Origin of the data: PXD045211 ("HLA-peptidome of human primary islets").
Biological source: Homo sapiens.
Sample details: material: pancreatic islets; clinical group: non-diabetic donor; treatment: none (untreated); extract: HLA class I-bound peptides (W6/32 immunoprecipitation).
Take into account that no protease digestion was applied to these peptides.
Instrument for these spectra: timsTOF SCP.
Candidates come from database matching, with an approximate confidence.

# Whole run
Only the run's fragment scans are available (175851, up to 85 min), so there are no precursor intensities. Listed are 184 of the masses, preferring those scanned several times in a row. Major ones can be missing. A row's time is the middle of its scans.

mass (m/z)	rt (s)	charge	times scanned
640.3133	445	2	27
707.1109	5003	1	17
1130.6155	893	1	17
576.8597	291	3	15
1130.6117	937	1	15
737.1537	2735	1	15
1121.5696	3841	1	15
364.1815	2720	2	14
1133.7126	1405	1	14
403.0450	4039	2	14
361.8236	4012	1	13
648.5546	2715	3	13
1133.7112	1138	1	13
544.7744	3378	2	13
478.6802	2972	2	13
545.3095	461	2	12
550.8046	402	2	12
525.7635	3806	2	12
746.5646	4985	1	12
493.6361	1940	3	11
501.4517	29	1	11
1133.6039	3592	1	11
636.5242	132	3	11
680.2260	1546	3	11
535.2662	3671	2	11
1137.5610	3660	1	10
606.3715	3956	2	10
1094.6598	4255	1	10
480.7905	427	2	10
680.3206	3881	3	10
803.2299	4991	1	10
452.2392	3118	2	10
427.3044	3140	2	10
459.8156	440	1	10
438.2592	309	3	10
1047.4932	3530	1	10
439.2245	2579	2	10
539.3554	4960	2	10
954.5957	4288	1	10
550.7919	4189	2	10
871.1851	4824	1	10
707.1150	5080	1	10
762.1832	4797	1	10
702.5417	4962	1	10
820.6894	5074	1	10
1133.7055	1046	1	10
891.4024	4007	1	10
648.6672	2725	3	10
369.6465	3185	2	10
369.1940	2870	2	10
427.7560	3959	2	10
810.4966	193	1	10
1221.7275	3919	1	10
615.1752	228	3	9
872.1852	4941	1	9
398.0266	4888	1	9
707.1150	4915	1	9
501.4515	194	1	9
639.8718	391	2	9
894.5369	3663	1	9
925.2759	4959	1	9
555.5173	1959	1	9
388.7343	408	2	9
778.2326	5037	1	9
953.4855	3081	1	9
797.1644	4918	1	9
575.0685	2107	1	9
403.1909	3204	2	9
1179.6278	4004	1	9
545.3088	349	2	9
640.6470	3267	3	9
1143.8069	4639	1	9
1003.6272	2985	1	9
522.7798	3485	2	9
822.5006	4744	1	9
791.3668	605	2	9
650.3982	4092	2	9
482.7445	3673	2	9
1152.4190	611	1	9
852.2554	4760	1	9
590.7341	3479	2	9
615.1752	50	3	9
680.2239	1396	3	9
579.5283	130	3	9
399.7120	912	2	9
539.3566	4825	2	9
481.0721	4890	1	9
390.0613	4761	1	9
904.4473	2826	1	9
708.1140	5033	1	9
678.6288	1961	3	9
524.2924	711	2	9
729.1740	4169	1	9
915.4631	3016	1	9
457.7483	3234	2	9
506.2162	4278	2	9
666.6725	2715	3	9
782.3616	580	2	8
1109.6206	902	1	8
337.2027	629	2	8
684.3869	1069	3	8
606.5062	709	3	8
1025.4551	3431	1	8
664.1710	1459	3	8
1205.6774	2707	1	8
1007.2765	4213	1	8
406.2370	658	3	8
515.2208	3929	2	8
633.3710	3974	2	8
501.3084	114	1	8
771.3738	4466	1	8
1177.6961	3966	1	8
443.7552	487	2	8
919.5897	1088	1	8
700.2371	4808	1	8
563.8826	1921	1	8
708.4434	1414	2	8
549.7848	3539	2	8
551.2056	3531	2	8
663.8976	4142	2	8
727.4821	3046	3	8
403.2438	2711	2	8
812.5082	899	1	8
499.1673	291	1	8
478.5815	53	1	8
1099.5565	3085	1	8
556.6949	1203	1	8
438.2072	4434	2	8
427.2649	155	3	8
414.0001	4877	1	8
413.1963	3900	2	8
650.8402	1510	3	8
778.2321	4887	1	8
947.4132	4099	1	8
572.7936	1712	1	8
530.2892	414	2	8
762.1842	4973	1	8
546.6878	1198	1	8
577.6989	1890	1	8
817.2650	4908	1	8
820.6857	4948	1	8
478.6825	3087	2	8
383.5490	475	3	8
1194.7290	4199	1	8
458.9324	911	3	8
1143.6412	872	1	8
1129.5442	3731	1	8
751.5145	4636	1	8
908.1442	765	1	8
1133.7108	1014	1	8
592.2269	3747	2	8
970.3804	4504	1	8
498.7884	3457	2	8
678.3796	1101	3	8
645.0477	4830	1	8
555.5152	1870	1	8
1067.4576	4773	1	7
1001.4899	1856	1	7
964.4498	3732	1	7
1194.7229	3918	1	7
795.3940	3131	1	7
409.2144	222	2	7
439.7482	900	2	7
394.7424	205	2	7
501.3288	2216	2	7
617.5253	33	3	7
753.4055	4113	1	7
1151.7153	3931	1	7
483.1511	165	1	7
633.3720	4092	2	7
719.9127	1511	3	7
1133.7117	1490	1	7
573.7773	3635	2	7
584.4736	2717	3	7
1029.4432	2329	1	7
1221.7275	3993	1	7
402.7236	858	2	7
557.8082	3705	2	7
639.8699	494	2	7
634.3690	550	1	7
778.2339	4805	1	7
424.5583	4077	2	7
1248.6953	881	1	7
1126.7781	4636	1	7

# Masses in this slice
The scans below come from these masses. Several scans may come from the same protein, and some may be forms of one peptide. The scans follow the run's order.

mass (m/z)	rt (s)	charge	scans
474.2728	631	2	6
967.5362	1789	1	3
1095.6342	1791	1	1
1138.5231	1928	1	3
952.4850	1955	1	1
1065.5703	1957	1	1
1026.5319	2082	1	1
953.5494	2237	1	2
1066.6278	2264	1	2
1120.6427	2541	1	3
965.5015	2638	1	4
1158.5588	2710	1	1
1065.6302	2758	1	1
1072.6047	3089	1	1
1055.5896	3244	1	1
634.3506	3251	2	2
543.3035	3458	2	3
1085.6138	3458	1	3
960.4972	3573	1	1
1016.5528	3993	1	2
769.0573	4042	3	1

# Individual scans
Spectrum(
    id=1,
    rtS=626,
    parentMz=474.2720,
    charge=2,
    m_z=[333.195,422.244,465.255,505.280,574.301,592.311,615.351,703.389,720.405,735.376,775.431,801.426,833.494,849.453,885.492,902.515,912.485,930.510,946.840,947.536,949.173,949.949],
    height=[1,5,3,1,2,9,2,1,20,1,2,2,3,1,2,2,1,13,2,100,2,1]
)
Peaks accounted for: [(333.195, "y2 +WK"), (505.280, "y4 +AT"), (592.311, "y5 +S"), (720.405, "y6 +K"), (833.494, "y7 +I"), (615.351, "b6"), (801.426, "b7 +W"), (574.301, "y5-H2O"), (703.389, "y6-NH3"), (947.536, "prec")]
Best candidate: NIKSATWK (fairly high) or NLKSATWK (very low)
The I/L forms fit the peaks equally well.
From: Hypoxia-inducible factor 1-alpha (HIF1A, Q16665) (or a close relative)

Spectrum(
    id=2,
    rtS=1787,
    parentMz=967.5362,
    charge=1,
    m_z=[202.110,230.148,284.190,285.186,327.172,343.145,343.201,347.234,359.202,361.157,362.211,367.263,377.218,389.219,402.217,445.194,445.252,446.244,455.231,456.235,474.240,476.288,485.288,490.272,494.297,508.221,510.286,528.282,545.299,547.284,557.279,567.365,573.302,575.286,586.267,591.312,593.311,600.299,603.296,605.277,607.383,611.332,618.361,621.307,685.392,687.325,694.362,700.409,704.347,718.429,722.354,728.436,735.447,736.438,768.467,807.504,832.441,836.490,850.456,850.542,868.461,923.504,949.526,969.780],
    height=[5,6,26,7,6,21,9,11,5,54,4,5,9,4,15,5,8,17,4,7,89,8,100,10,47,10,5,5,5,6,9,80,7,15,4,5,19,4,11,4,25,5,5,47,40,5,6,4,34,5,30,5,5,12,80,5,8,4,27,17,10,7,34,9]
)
Peaks accounted for: [(347.234, "y3 +TKV"), (494.297, "y4 +F"), (607.383, "y5 +L"), (735.447, "y6 +Q"), (836.490, "y7 +T"), (361.157, "b3 +MTQ"), (474.240, "b4 +L"), (621.307, "b5 +F"), (722.354, "b6 +T"), (850.456, "b7 +K"), (476.288, "y4-H2O"), (718.429, "y6-NH3"), (456.235, "b4-H2O"), (603.296, "b5-H2O"), (704.347, "b6-H2O"), (832.441, "b7-H2O"), (446.244, "a4"), (593.311, "a5"), (694.362, "a6"), (949.526, "prec-H2O"), (230.148, "int. TK"), (343.201, "int. TQL"), (362.211, "int. LFT"), (377.218, "int. FTK"), (389.219, "int. QLF"), (490.272, "int. TQLF")]
Best candidate: MTQLFTKV (high)
From: Hypoxia-inducible factor 1-alpha (HIF1A, Q16665)

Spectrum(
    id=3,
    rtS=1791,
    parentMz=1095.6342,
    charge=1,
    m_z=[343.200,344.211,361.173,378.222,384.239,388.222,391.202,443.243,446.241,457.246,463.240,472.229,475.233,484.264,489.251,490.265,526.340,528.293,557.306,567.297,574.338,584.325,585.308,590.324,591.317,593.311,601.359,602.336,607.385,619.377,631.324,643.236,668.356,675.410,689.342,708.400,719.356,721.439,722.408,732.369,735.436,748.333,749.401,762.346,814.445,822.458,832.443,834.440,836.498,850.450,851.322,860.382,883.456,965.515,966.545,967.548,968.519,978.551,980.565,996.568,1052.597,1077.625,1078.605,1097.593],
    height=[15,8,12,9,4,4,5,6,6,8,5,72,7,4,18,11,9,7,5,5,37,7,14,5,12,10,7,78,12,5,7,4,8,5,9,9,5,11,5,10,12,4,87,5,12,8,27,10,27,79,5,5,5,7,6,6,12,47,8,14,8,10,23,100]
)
Compared with scan 2, the neutral mass is about 128.10 Da heavier. Recurring here: scan 2's y5, y6 and y7. Moved by the same mass: that scan's b3 to 489.251 (b4 here), b4 to 602.336 (b5 here), b5 to 749.401 (b6 here), b6 to 850.450 (b7 here), b7 to 978.551 (b8 here).
Peaks accounted for: [(607.385, "y5"), (735.436, "y6 +Q"), (836.498, "y7 +T"), (967.548, "y8 +M"), (489.251, "b4"), (602.336, "b5 +L"), (749.401, "b6 +F"), (850.450, "b7 +T"), (978.551, "b8 +K"), (472.229, "b4-NH3"), (584.325, "b5-H2O"), (585.308, "b5-NH3"), (732.369, "b6-NH3"), (832.443, "b7-H2O"), (574.338, "a5"), (822.458, "a7"), (1077.625, "prec-H2O"), (1078.605, "prec-NH3"), (343.200, "int. TQL"), (490.265, "int. TQLF")]
Best candidate: KMTQLFTKV (high)
From: Hypoxia-inducible factor 1-alpha (HIF1A, Q16665)

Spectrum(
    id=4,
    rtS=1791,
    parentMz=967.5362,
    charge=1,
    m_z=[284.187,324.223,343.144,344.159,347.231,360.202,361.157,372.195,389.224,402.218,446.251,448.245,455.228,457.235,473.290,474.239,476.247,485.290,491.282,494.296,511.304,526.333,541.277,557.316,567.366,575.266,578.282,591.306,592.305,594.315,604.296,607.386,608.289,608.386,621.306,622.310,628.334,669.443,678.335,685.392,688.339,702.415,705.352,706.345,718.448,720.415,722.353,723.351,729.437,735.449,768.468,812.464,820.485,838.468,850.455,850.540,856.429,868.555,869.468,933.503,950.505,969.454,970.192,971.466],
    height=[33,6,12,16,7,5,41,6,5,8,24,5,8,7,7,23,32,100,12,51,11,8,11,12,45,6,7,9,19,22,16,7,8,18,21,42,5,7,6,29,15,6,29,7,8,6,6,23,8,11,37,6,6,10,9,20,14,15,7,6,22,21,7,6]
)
The same precursor as scan 2 and at about the same time. Recurring here: scan 2's b4, b5, b6, b7, y3, y4, y5 and y6.
Peaks accounted for: [(347.231, "y3 +TKV"), (494.296, "y4 +F"), (607.386, "y5 +L"), (735.449, "y6 +Q"), (361.157, "b3 +MTQ"), (474.239, "b4 +L"), (621.306, "b5 +F"), (722.353, "b6 +T"), (850.455, "b7 +K"), (604.296, "b5-NH3"), (446.251, "a4"), (950.505, "prec-NH3"), (389.224, "int. QLF")]
Best candidate: MTQLFTKV (high)
From: Hypoxia-inducible factor 1-alpha (HIF1A, Q16665)

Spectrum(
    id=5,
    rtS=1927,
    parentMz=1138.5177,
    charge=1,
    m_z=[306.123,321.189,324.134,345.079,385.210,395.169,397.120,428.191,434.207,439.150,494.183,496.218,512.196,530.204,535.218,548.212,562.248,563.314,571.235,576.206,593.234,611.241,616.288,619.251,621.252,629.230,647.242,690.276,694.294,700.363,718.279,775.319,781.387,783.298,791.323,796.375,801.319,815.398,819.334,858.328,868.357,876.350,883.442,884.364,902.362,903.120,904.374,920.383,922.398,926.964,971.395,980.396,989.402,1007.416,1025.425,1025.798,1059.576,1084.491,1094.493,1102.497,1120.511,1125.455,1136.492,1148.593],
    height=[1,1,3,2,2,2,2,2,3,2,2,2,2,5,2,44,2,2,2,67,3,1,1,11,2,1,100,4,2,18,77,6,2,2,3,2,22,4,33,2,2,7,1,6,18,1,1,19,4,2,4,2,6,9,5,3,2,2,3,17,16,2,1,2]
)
Peaks accounted for: [(563.314, "y6"), (700.363, "y7 +H"), (815.398, "y8 +D"), (439.150, "b4"), (576.206, "b5 +H"), (647.242, "b6 +A"), (718.279, "b7 +A"), (819.334, "b8 +T"), (920.383, "b9 +T"), (1007.416, "b10 +S"), (629.230, "b6-H2O"), (801.319, "b8-H2O"), (902.362, "b9-H2O"), (989.402, "b10-H2O"), (548.212, "a5"), (619.251, "a6"), (1120.511, "prec-H2O"), (324.134, "int. DHA"), (395.169, "int. DHAA")]
Best candidate: [Gln->pyro-Glu]-QPDDHAATTSL (high)
From: Hypoxia-inducible factor 1-alpha (HIF1A, Q16665)

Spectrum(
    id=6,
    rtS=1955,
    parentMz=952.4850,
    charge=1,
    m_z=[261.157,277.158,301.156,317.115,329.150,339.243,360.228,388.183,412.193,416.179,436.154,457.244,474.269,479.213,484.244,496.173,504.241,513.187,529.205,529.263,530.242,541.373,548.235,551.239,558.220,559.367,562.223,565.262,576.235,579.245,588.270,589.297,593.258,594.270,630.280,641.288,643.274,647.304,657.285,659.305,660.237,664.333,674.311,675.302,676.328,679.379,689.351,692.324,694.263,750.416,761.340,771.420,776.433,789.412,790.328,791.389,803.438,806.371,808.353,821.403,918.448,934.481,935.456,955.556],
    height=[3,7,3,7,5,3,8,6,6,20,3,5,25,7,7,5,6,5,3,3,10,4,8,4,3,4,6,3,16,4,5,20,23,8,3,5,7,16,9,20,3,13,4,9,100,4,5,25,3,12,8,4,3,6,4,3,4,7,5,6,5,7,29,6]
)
Peaks accounted for: [(261.157, "y2 +NK"), (360.228, "y3 +V"), (474.269, "y4 +N"), (589.297, "y5 +D"), (676.328, "y6 +S"), (789.412, "y7 +I"), (277.158, "b2 +YI"), (479.213, "b4 +SD"), (593.258, "b5 +N"), (692.324, "b6 +V"), (806.371, "b7 +N"), (457.244, "y4-NH3"), (659.305, "y6-NH3"), (576.235, "b5-NH3"), (674.311, "b6-H2O"), (675.302, "b6-NH3"), (565.262, "a5"), (664.333, "a6"), (935.456, "prec-NH3"), (317.115, "int. SDN"), (329.150, "int. DNV"), (416.179, "int. SDNV"), (594.270, "b5 13C")]
Best candidate: YISDNVNK (high)
From: Hypoxia-inducible factor 1-alpha (HIF1A, Q16665)

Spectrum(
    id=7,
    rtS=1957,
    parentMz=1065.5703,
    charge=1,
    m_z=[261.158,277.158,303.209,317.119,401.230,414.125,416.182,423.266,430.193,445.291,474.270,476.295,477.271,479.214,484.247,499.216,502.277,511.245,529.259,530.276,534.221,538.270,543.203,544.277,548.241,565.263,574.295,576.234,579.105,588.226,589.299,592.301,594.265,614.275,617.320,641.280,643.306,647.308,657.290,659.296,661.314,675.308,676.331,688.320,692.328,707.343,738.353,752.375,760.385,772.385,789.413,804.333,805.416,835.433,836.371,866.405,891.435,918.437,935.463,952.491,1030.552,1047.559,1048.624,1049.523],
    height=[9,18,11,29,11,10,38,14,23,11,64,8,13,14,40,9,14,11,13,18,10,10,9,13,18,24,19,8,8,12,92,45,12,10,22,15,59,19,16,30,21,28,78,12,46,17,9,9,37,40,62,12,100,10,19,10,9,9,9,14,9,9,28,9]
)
Compared with scan 6, the neutral mass is about 113.09 Da heavier. The peaks in common include that scan's y2, y4, y5, y6 and y7. Moved by the same mass: that scan's b4 to 592.301 (b5 here), b6 to 805.416 (b7 here).
Peaks accounted for: [(261.158, "y2 +NK"), (474.270, "y4 +NV"), (589.299, "y5 +D"), (676.331, "y6 +S"), (789.413, "y7 +I"), (952.491, "y8 +Y"), (277.158, "b2 +IY"), (477.271, "b4 +IS"), (592.301, "b5 +D"), (805.416, "b7 +NV"), (659.296, "y6-NH3"), (772.385, "y7-NH3"), (935.463, "y8-NH3"), (574.295, "b5-H2O"), (1047.559, "prec-H2O"), (416.182, "int. SDNV"), (430.193, "int. ISDN"), (479.214, "int. YISD")]
Best candidate: IYISDNVNK (high)
From: Hypoxia-inducible factor 1-alpha (HIF1A, Q16665)

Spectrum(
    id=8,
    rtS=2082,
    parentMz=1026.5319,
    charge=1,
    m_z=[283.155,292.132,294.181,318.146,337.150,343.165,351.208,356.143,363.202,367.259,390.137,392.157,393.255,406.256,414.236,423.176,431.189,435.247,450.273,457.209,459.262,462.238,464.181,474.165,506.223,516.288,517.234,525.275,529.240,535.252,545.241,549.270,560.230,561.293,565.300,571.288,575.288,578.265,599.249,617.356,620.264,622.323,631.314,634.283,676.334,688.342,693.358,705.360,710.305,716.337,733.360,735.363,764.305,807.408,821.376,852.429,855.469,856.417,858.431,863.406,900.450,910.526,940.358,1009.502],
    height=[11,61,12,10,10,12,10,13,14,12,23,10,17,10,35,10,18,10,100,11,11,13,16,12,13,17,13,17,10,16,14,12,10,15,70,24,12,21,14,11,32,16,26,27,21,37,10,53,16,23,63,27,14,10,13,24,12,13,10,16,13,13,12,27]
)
Peaks accounted for: [(294.181, "y2 +FK"), (393.255, "y3 +V"), (450.273, "y4 +G"), (565.300, "y5 +D"), (693.358, "y6 +Q"), (856.417, "y7 +Y"), (462.238, "b4"), (634.283, "b6 +DG"), (733.360, "b7 +V"), (676.334, "y6-NH3"), (560.230, "b5-NH3"), (716.337, "b7-NH3"), (863.406, "b8-NH3"), (705.360, "a7"), (1009.502, "prec-NH3"), (464.181, "int. YQDG")]
Best candidate: GLYQDGVFK (high)
From: AKT-interacting protein (AKTIP, Q9H8T0)

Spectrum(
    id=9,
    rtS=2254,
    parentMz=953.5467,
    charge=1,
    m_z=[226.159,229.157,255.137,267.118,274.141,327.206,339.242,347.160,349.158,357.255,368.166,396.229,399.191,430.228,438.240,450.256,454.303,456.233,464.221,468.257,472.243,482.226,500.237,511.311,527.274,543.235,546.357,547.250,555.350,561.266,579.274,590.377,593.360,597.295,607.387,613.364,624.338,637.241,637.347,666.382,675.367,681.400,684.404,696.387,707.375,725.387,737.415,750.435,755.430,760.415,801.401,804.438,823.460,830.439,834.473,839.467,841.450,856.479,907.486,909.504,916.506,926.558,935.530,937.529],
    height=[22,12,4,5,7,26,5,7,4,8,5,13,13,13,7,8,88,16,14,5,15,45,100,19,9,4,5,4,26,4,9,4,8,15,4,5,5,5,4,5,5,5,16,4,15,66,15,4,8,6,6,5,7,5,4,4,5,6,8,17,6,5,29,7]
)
Peaks accounted for: [(229.157, "y2 +PL"), (357.255, "y3 +K"), (454.303, "y4 +P"), (555.350, "y5 +T"), (684.404, "y6 +E"), (755.430, "y7 +A"), (856.479, "y8 +T"), (399.191, "b4"), (500.237, "b5 +T"), (597.295, "b6 +P"), (725.387, "b7 +K"), (339.242, "y3-H2O"), (666.382, "y6-H2O"), (737.415, "y7-H2O"), (839.467, "y8-NH3"), (482.226, "b5-H2O"), (579.274, "b6-H2O"), (707.375, "b7-H2O"), (804.438, "b8-H2O"), (472.243, "a5"), (935.530, "prec-H2O"), (226.159, "int. PK"), (327.206, "int. TPK")]
Best candidate: PTAETPKPL (high)
From: Hypoxia-inducible factor 1-alpha (HIF1A, Q16665)

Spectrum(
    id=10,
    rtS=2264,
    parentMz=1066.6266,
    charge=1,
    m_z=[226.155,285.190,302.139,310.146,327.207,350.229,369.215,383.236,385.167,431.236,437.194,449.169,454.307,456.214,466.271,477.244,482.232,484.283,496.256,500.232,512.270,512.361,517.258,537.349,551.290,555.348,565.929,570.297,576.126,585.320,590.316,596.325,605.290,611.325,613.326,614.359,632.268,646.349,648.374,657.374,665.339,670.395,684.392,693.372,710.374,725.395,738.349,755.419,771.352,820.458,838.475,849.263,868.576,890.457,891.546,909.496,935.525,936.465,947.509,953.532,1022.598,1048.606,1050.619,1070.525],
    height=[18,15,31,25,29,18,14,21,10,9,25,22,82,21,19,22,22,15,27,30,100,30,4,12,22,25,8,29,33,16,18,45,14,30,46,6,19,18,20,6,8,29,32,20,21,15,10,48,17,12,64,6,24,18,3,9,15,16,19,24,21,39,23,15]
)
Relative to scan 9, this peptide measures about 113.08 Da heavier. Recurring here: scan 9's y4, y5, y6 and y7. Shifted by that mass: that scan's b4 to 512.270 (b5 here), b5 to 613.326 (b6 here), b6 to 710.374 (b7 here), b7 to 838.475 (b8 here).
Peaks accounted for: [(454.307, "y4"), (555.348, "y5 +T"), (684.392, "y6 +E"), (755.419, "y7 +A"), (953.532, "y9 +PT"), (383.236, "b4"), (512.270, "b5 +E"), (613.326, "b6 +T"), (710.374, "b7 +P"), (838.475, "b8 +K"), (935.525, "b9 +P"), (537.349, "y5-H2O"), (820.458, "b8-H2O"), (484.283, "a5"), (585.320, "a6"), (1048.606, "prec-H2O"), (302.139, "int. TAE"), (327.207, "int. TPK"), (500.232, "int. PTAET")]
Best candidate: LPTAETPKPL (high)
From: Hypoxia-inducible factor 1-alpha (HIF1A, Q16665)

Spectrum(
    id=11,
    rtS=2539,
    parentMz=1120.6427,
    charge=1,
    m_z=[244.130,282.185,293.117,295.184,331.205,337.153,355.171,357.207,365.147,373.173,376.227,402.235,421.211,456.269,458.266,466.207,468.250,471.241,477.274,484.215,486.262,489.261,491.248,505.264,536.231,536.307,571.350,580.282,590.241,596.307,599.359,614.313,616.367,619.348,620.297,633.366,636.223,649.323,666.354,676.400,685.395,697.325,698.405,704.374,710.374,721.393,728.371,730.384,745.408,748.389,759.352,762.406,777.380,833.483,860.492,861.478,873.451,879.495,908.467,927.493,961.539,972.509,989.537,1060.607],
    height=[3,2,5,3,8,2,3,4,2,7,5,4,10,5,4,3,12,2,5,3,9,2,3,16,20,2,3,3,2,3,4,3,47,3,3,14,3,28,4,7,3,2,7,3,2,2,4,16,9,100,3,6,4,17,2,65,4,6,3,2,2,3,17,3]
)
Peaks accounted for: [(616.367, "y5"), (745.408, "y6 +E"), (908.467, "y7 +Y"), (376.227, "b3 +VLY"), (505.264, "b4 +E"), (633.366, "b5 +K"), (748.389, "b6 +D"), (861.478, "b7 +I"), (989.537, "b8 +Q"), (471.241, "y4-NH3"), (599.359, "y5-NH3"), (728.371, "y6-NH3"), (730.384, "b6-H2O"), (972.509, "b8-NH3"), (477.274, "a4"), (833.483, "a7"), (961.539, "a8"), (244.130, "int. KD"), (293.117, "int. YE"), (373.173, "int. EKD"), (421.211, "int. YEK"), (486.262, "int. EKDI"), (536.231, "int. YEKD")]
Best candidate: VLYEKDIQL (high)
From: AKT-interacting protein (AKTIP, Q9H8T0)

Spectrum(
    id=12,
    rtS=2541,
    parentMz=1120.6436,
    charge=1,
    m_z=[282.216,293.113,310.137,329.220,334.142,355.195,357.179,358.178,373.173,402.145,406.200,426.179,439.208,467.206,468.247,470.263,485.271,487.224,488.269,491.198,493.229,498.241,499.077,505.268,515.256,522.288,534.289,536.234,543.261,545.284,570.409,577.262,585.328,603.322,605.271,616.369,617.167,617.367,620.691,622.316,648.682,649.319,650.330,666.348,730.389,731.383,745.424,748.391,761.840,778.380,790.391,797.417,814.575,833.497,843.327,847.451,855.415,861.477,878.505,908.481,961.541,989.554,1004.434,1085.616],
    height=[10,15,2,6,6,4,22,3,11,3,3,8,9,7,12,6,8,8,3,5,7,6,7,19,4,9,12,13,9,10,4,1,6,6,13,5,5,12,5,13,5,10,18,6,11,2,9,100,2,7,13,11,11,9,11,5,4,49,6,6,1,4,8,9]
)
The same precursor as scan 11 and at about the same time. Shared peaks include scan 11's b4, b6, b7, y5, y6 and y7.
Peaks accounted for: [(488.269, "y4"), (616.369, "y5 +K"), (745.424, "y6 +E"), (908.481, "y7 +Y"), (505.268, "b4"), (748.391, "b6 +KD"), (861.477, "b7 +I"), (470.263, "y4-H2O"), (730.389, "b6-H2O"), (357.179, "int. DIQ"), (373.173, "int. EKD"), (406.200, "int. LYE"), (485.271, "int. KDIQ"), (534.289, "int. LYEK"), (536.234, "int. YEKD"), (358.178, "int. DIQ 13C"), (731.383, "b6-H2O 13C")]
Best candidate: VLYEKDIQL (high)
From: AKT-interacting protein (AKTIP, Q9H8T0)

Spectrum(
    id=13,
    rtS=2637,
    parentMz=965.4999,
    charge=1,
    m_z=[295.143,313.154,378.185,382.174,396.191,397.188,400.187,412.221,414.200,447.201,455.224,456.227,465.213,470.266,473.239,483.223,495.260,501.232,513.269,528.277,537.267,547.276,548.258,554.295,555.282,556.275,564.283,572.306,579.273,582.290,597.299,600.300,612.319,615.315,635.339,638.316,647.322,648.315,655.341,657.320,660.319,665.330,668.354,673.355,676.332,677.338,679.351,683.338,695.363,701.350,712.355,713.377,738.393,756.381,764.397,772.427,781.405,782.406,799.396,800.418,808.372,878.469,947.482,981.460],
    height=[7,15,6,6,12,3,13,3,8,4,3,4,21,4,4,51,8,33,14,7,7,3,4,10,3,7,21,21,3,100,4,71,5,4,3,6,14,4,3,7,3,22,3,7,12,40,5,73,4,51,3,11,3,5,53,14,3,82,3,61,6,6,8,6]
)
Peaks accounted for: [(781.405, "y7"), (878.469, "y8 +P"), (313.154, "b3 +SPQ"), (400.187, "b4 +S"), (501.232, "b5 +T"), (600.300, "b6 +V"), (701.350, "b7 +T"), (800.418, "b8 +V"), (635.339, "y6-H2O"), (764.397, "y7-NH3"), (382.174, "b4-H2O"), (483.223, "b5-H2O"), (582.290, "b6-H2O"), (683.338, "b7-H2O"), (782.406, "b8-H2O"), (473.239, "a5"), (572.306, "a6"), (673.355, "a7"), (772.427, "a8"), (947.482, "prec-H2O"), (414.200, "int. PQST"), (513.269, "int. PQSTV")]
Best candidate: SPQSTVTVF (high)
From: Hypoxia-inducible factor 1-alpha (HIF1A, Q16665)

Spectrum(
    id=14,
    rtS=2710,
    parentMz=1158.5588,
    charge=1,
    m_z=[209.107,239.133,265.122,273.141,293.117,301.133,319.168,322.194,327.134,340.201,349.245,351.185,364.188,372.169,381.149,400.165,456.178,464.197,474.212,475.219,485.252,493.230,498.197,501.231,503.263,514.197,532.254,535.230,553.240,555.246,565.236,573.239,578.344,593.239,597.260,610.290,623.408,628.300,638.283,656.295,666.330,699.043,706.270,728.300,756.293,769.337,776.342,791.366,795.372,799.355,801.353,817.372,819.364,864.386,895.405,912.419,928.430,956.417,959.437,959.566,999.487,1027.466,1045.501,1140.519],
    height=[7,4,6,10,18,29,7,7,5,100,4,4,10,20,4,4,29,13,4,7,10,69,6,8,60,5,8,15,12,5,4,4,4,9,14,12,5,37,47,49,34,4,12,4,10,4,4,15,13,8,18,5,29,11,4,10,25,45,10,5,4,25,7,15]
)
Peaks accounted for: [(340.201, "y3 +HAL"), (503.263, "y4 +Y"), (666.330, "y5 +Y"), (795.372, "y6 +E"), (364.188, "b3 +SIY"), (493.230, "b4 +E"), (656.295, "b5 +Y"), (819.364, "b6 +Y"), (956.417, "b7 +H"), (1027.466, "b8 +A"), (322.194, "y3-H2O"), (485.252, "y4-H2O"), (475.219, "b4-H2O"), (638.283, "b5-H2O"), (801.353, "b6-H2O"), (628.300, "a5"), (791.366, "a6"), (928.430, "a7"), (209.107, "int. HA"), (265.122, "int. YE-CO"), (273.141, "int. YH-CO"), (293.117, "int. YE"), (301.133, "int. YH"), (327.134, "int. YY"), (372.169, "int. YHA"), (456.178, "int. YEY"), (464.197, "int. YYH"), (535.230, "int. YYHA"), (593.239, "int. EYYH")]
Best candidate: SIYEYYHAL (high)
From: Hypoxia-inducible factor 1-alpha (HIF1A, Q16665)

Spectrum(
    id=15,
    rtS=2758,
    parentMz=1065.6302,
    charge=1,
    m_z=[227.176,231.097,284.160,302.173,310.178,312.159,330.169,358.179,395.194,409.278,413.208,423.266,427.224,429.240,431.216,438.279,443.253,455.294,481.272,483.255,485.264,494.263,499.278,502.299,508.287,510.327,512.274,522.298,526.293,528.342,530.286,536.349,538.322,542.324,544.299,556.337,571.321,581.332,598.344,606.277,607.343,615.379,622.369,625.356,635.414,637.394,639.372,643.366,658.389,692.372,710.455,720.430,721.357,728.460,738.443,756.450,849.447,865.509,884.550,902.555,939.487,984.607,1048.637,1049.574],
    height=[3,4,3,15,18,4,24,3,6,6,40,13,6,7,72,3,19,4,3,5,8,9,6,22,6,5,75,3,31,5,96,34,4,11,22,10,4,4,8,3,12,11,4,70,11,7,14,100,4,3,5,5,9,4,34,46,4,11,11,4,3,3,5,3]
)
Peaks accounted for: [(310.178, "y2 +KY"), (423.266, "y3 +L"), (536.349, "y4 +L"), (635.414, "y5 +V"), (865.509, "y7 +TE"), (302.173, "b3 +TVT"), (431.216, "b4 +E"), (530.286, "b5 +V"), (643.366, "b6 +L"), (756.450, "b7 +L"), (884.550, "b8 +K"), (413.208, "b4-H2O"), (512.274, "b5-H2O"), (625.356, "b6-H2O"), (738.443, "b7-H2O"), (615.379, "a6"), (728.460, "a7"), (227.176, "int. LL"), (231.097, "int. TE"), (312.159, "int. VTE-H2O"), (330.169, "int. VTE"), (429.240, "int. VTEV"), (443.253, "int. TEVL"), (455.294, "int. EVLL")]
Best candidate: TVTEVLLKY (high)
From: Putative RRN3-like protein RRN3P2 (RRN3P2, A6NIE6) (or a close relative)

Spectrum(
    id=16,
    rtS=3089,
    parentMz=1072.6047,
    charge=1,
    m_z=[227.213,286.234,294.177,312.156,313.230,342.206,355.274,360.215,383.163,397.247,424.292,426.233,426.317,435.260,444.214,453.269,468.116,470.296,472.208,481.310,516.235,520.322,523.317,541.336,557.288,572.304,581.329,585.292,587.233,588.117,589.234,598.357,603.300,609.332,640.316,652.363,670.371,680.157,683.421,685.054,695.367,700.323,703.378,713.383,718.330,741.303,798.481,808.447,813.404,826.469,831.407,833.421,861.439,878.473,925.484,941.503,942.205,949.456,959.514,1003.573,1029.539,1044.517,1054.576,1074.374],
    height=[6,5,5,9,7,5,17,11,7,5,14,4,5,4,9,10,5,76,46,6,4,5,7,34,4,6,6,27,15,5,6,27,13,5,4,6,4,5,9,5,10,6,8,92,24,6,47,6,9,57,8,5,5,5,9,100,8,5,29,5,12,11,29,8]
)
Peaks accounted for: [(360.215, "y3 +LDI"), (603.300, "y6 +AGD"), (718.330, "y7 +D"), (831.407, "y8 +L"), (355.274, "b3 +KLL"), (470.296, "b4 +D"), (541.336, "b5 +A"), (598.357, "b6 +G"), (713.383, "b7 +D"), (826.469, "b8 +L"), (941.503, "b9 +D"), (342.206, "y3-H2O"), (585.292, "y6-H2O"), (700.323, "y7-H2O"), (813.404, "y8-H2O"), (523.317, "b5-H2O"), (581.329, "b6-NH3"), (695.367, "b7-H2O"), (808.447, "b8-H2O"), (798.481, "a8"), (1054.576, "prec-H2O")]
Best candidate: KLLDAGDLDI (high)
From: Hypoxia-inducible factor 1-alpha (HIF1A, Q16665)

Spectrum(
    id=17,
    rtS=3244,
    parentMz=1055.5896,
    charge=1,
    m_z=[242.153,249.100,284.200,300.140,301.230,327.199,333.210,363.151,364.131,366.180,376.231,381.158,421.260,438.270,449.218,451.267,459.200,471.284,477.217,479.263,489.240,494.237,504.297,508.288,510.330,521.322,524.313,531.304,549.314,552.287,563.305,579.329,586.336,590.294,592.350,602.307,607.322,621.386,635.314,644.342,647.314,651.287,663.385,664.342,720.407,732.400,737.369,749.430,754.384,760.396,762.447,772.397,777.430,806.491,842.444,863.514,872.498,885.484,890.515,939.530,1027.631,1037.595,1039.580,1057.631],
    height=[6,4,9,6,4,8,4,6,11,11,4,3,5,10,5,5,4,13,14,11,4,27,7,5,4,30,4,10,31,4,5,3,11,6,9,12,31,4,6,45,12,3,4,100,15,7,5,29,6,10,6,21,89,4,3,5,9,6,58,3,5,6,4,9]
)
Peaks accounted for: [(644.342, "y5"), (772.397, "y6 +Q"), (885.484, "y7 +I"), (284.200, "b3 +GII"), (549.314, "b5 +QH"), (664.342, "b6 +D"), (777.430, "b7 +L"), (890.515, "b8 +I"), (754.384, "y6-H2O"), (531.304, "b5-H2O"), (647.314, "b6-NH3"), (760.396, "b7-NH3"), (872.498, "b8-H2O"), (521.322, "a5"), (749.430, "a7"), (1037.595, "prec-H2O"), (242.153, "int. IQ"), (366.180, "int. HDL"), (381.158, "int. QHD"), (479.263, "int. HDLI"), (494.237, "int. IQHD")]
Best candidate: GIIQHDLIF (high)
From: Hypoxia-inducible factor 1-alpha (HIF1A, Q16665)

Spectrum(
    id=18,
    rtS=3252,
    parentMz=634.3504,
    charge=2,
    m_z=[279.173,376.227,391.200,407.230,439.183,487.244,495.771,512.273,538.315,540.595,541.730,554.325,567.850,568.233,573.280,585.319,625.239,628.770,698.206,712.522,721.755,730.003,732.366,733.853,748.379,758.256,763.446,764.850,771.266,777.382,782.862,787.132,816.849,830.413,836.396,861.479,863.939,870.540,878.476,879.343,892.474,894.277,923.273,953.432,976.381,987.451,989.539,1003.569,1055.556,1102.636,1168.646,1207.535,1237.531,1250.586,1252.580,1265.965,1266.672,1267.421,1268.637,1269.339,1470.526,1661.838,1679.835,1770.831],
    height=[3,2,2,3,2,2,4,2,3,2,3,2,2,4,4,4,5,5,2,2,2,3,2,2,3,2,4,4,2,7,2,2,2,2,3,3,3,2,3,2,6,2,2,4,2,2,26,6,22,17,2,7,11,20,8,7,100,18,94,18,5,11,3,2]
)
Compared with scan 12, the neutral mass is about 147.05 Da heavier. The peaks in common include that scan's b6 and b7. Shifted by that mass: that scan's y6 to 892.474 (y7 here).
Peaks accounted for: [(279.173, "y2 +LF"), (407.230, "y3 +Q"), (763.446, "y6 +KDI"), (892.474, "y7 +E"), (1055.556, "y8 +Y"), (1168.646, "y9 +L"), (376.227, "b3 +VLY"), (748.379, "b6 +EKD"), (861.479, "b7 +I"), (989.539, "b8 +Q"), (1102.636, "b9 +L"), (487.244, "b4-H2O")]
Best candidate: VLYEKDIQLF (high)
From: AKT-interacting protein (AKTIP, Q9H8T0)

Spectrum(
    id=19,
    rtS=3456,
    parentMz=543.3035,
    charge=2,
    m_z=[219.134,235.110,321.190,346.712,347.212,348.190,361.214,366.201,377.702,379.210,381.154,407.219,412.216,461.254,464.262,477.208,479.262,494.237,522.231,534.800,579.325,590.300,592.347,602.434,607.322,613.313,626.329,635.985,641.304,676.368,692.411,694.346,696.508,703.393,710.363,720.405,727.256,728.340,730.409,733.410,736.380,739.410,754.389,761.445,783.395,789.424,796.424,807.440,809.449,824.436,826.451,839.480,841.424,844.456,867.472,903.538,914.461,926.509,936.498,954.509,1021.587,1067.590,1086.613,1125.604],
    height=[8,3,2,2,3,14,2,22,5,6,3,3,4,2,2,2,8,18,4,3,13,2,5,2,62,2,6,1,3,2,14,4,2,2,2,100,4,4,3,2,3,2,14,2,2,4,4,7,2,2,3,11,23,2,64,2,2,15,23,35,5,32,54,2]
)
Peaks accounted for: [(219.134, "y2 +SL"), (366.201, "y3 +F"), (844.456, "y7"), (379.210, "b3 +IQH"), (494.237, "b4 +D"), (607.322, "b5 +L"), (720.405, "b6 +I"), (867.472, "b7 +F"), (954.509, "b8 +S"), (348.190, "y3-H2O"), (826.451, "y7-H2O"), (477.208, "b4-NH3"), (590.300, "b5-NH3"), (936.498, "b8-H2O"), (579.325, "a5"), (692.411, "a6"), (839.480, "a7"), (926.509, "a8"), (235.110, "int. FS"), (381.154, "int. QHD"), (479.262, "int. HDLI")]
Best candidate: IQHDLIFSL (high)
From: Hypoxia-inducible factor 1-alpha (HIF1A, Q16665)

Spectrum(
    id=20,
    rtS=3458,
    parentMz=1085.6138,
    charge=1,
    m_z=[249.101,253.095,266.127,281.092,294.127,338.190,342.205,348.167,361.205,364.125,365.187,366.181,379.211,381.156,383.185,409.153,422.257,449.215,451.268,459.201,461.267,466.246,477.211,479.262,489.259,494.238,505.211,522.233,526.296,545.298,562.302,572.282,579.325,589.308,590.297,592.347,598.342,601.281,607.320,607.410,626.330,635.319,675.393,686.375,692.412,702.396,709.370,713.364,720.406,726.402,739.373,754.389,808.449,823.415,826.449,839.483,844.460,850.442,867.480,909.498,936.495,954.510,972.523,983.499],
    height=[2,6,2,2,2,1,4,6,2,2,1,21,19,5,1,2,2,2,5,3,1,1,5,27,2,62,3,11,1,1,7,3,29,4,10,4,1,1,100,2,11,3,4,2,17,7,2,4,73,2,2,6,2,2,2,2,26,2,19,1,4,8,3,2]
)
The same neutral mass as scan 19, in a different charge state and at about the same time. Shared peaks include scan 19's b3, b4, b5, b6, b7, b8 and y7.
Peaks accounted for: [(844.460, "y7"), (972.523, "y8 +Q"), (379.211, "b3 +IQH"), (494.238, "b4 +D"), (607.320, "b5 +L"), (720.406, "b6 +I"), (867.480, "b7 +F"), (954.510, "b8 +S"), (826.449, "y7-H2O"), (477.211, "b4-NH3"), (589.308, "b5-H2O"), (590.297, "b5-NH3"), (702.396, "b6-H2O"), (850.442, "b7-NH3"), (936.495, "b8-H2O"), (466.246, "a4"), (579.325, "a5"), (692.412, "a6"), (839.483, "a7"), (253.095, "int. HD"), (266.127, "int. QH"), (342.205, "int. DLI"), (366.181, "int. HDL"), (381.156, "int. QHD"), (479.262, "int. HDLI")]
Best candidate: IQHDLIFSL (high)
From: Hypoxia-inducible factor 1-alpha (HIF1A, Q16665)

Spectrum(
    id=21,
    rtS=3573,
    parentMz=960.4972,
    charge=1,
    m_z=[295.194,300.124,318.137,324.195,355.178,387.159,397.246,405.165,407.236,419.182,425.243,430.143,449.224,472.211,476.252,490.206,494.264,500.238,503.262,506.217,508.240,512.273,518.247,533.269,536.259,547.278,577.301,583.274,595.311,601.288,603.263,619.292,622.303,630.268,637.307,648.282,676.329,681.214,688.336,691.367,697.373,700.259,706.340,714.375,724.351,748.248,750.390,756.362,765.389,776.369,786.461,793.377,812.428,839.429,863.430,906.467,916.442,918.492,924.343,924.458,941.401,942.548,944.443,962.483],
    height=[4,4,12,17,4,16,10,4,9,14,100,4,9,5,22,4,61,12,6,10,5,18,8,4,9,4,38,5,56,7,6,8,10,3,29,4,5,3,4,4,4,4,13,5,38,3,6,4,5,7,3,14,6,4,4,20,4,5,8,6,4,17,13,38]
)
Peaks accounted for: [(449.224, "y4"), (536.259, "y5 +S"), (637.307, "y6 +T"), (750.390, "y7 +L"), (324.195, "b3 +[Gln->pyro-Glu]-QVL"), (425.243, "b4 +T"), (512.273, "b5 +S"), (518.247, "y5-H2O"), (619.292, "y6-H2O"), (407.236, "b4-H2O"), (494.264, "b5-H2O"), (595.311, "b6-H2O"), (724.351, "b7-H2O"), (397.246, "a4"), (405.165, "int. STES"), (419.182, "int. TSTE")]
Best candidate: [Gln->pyro-Glu]-QVLTSTESL (high)
From: Mediator of RNA polymerase II transcription subunit 16 (MED16, Q9Y2X0)

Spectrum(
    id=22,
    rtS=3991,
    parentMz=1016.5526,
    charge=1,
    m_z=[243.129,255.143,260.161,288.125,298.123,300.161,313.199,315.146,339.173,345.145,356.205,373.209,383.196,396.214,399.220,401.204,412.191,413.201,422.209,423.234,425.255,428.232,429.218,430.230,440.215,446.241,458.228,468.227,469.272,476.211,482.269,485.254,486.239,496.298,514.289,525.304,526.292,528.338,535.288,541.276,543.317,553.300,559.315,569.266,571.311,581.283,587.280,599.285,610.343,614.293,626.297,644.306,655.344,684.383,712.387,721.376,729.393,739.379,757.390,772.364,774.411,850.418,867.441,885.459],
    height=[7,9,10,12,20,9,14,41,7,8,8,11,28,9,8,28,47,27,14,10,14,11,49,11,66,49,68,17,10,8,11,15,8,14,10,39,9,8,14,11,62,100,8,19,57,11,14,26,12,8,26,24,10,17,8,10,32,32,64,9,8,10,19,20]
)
Peaks accounted for: [(260.161, "y2 +QL"), (446.241, "y3 +W"), (401.204, "b4"), (458.228, "b5 +G"), (571.311, "b6 +I"), (757.390, "b7 +W"), (428.232, "y3-H2O"), (383.196, "b4-H2O"), (440.215, "b5-H2O"), (553.300, "b6-H2O"), (739.379, "b7-H2O"), (867.441, "b8-H2O"), (373.209, "a4"), (430.230, "a5"), (543.317, "a6"), (729.393, "a7"), (288.125, "int. GET"), (315.146, "int. WQ"), (345.145, "int. GETG"), (485.254, "int. GIWQ")]
Best candidate: LGETGIWQL (low) or GLTEGIWQL (very low)
Another sequence also explains some of the peaks.

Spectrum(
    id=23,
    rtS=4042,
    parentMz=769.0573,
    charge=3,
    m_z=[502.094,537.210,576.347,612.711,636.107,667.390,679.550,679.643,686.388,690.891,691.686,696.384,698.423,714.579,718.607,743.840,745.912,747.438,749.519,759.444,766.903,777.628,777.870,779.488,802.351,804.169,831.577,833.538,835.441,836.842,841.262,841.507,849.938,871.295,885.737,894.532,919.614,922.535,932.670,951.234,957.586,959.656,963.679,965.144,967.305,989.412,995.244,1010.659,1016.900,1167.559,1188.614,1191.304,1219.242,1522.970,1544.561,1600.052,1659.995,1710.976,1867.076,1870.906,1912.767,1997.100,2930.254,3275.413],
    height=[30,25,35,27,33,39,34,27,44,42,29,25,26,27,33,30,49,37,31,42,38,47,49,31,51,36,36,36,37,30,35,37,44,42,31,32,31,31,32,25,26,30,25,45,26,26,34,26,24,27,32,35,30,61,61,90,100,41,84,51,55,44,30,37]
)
Peaks accounted for: no assignments
Best candidate: unknown

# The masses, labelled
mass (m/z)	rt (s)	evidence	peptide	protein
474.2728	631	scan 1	NIKSATWK	HIF1A (or a close relative)
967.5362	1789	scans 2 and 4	MTQLFTKV	HIF1A
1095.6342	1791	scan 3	KMTQLFTKV	HIF1A
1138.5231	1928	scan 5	[Gln->pyro-Glu]-QPDDHAATTSL	HIF1A
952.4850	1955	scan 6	YISDNVNK	HIF1A
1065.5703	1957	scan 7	IYISDNVNK	HIF1A
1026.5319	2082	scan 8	GLYQDGVFK	AKTIP
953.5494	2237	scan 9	PTAETPKPL	HIF1A
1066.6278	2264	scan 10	LPTAETPKPL	HIF1A
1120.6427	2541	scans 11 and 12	VLYEKDIQL	AKTIP
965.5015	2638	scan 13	SPQSTVTVF	HIF1A
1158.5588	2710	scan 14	SIYEYYHAL	HIF1A
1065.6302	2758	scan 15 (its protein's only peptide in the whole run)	TVTEVLLKY	RRN3P2 (or a close relative) (rests on one peptide)
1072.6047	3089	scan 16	KLLDAGDLDI	HIF1A
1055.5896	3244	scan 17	GIIQHDLIF	HIF1A
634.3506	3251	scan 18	VLYEKDIQLF	AKTIP
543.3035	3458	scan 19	IQHDLIFSL	HIF1A
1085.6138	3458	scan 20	IQHDLIFSL	HIF1A
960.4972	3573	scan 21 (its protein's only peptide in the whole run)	[Gln->pyro-Glu]-QVLTSTESL	MED16 (rests on one peptide)
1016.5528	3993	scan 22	LGETGIWQL (uncertain)	-
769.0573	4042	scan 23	unlabelled	-

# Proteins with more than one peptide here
- Scans 1, 2, 3, 4, 5, 6, 7, 9, 10, 13, 14, 16, 17, 19 and 20: 13 peptides of Hypoxia-inducible factor 1-alpha (HIF1A, Q16665). These scans cover residues 71-80, 110-118, 183-190, 274-282, 344-354, 370-378, 453-462, 594-602 and 740-750 of its 826 residues. 1 of the peptides could also come from a close relative.
- Scans 8, 11, 12 and 18: 3 peptides of AKT-interacting protein (AKTIP, Q9H8T0). These scans cover residues 115-123 and 200-209 of its 292 residues.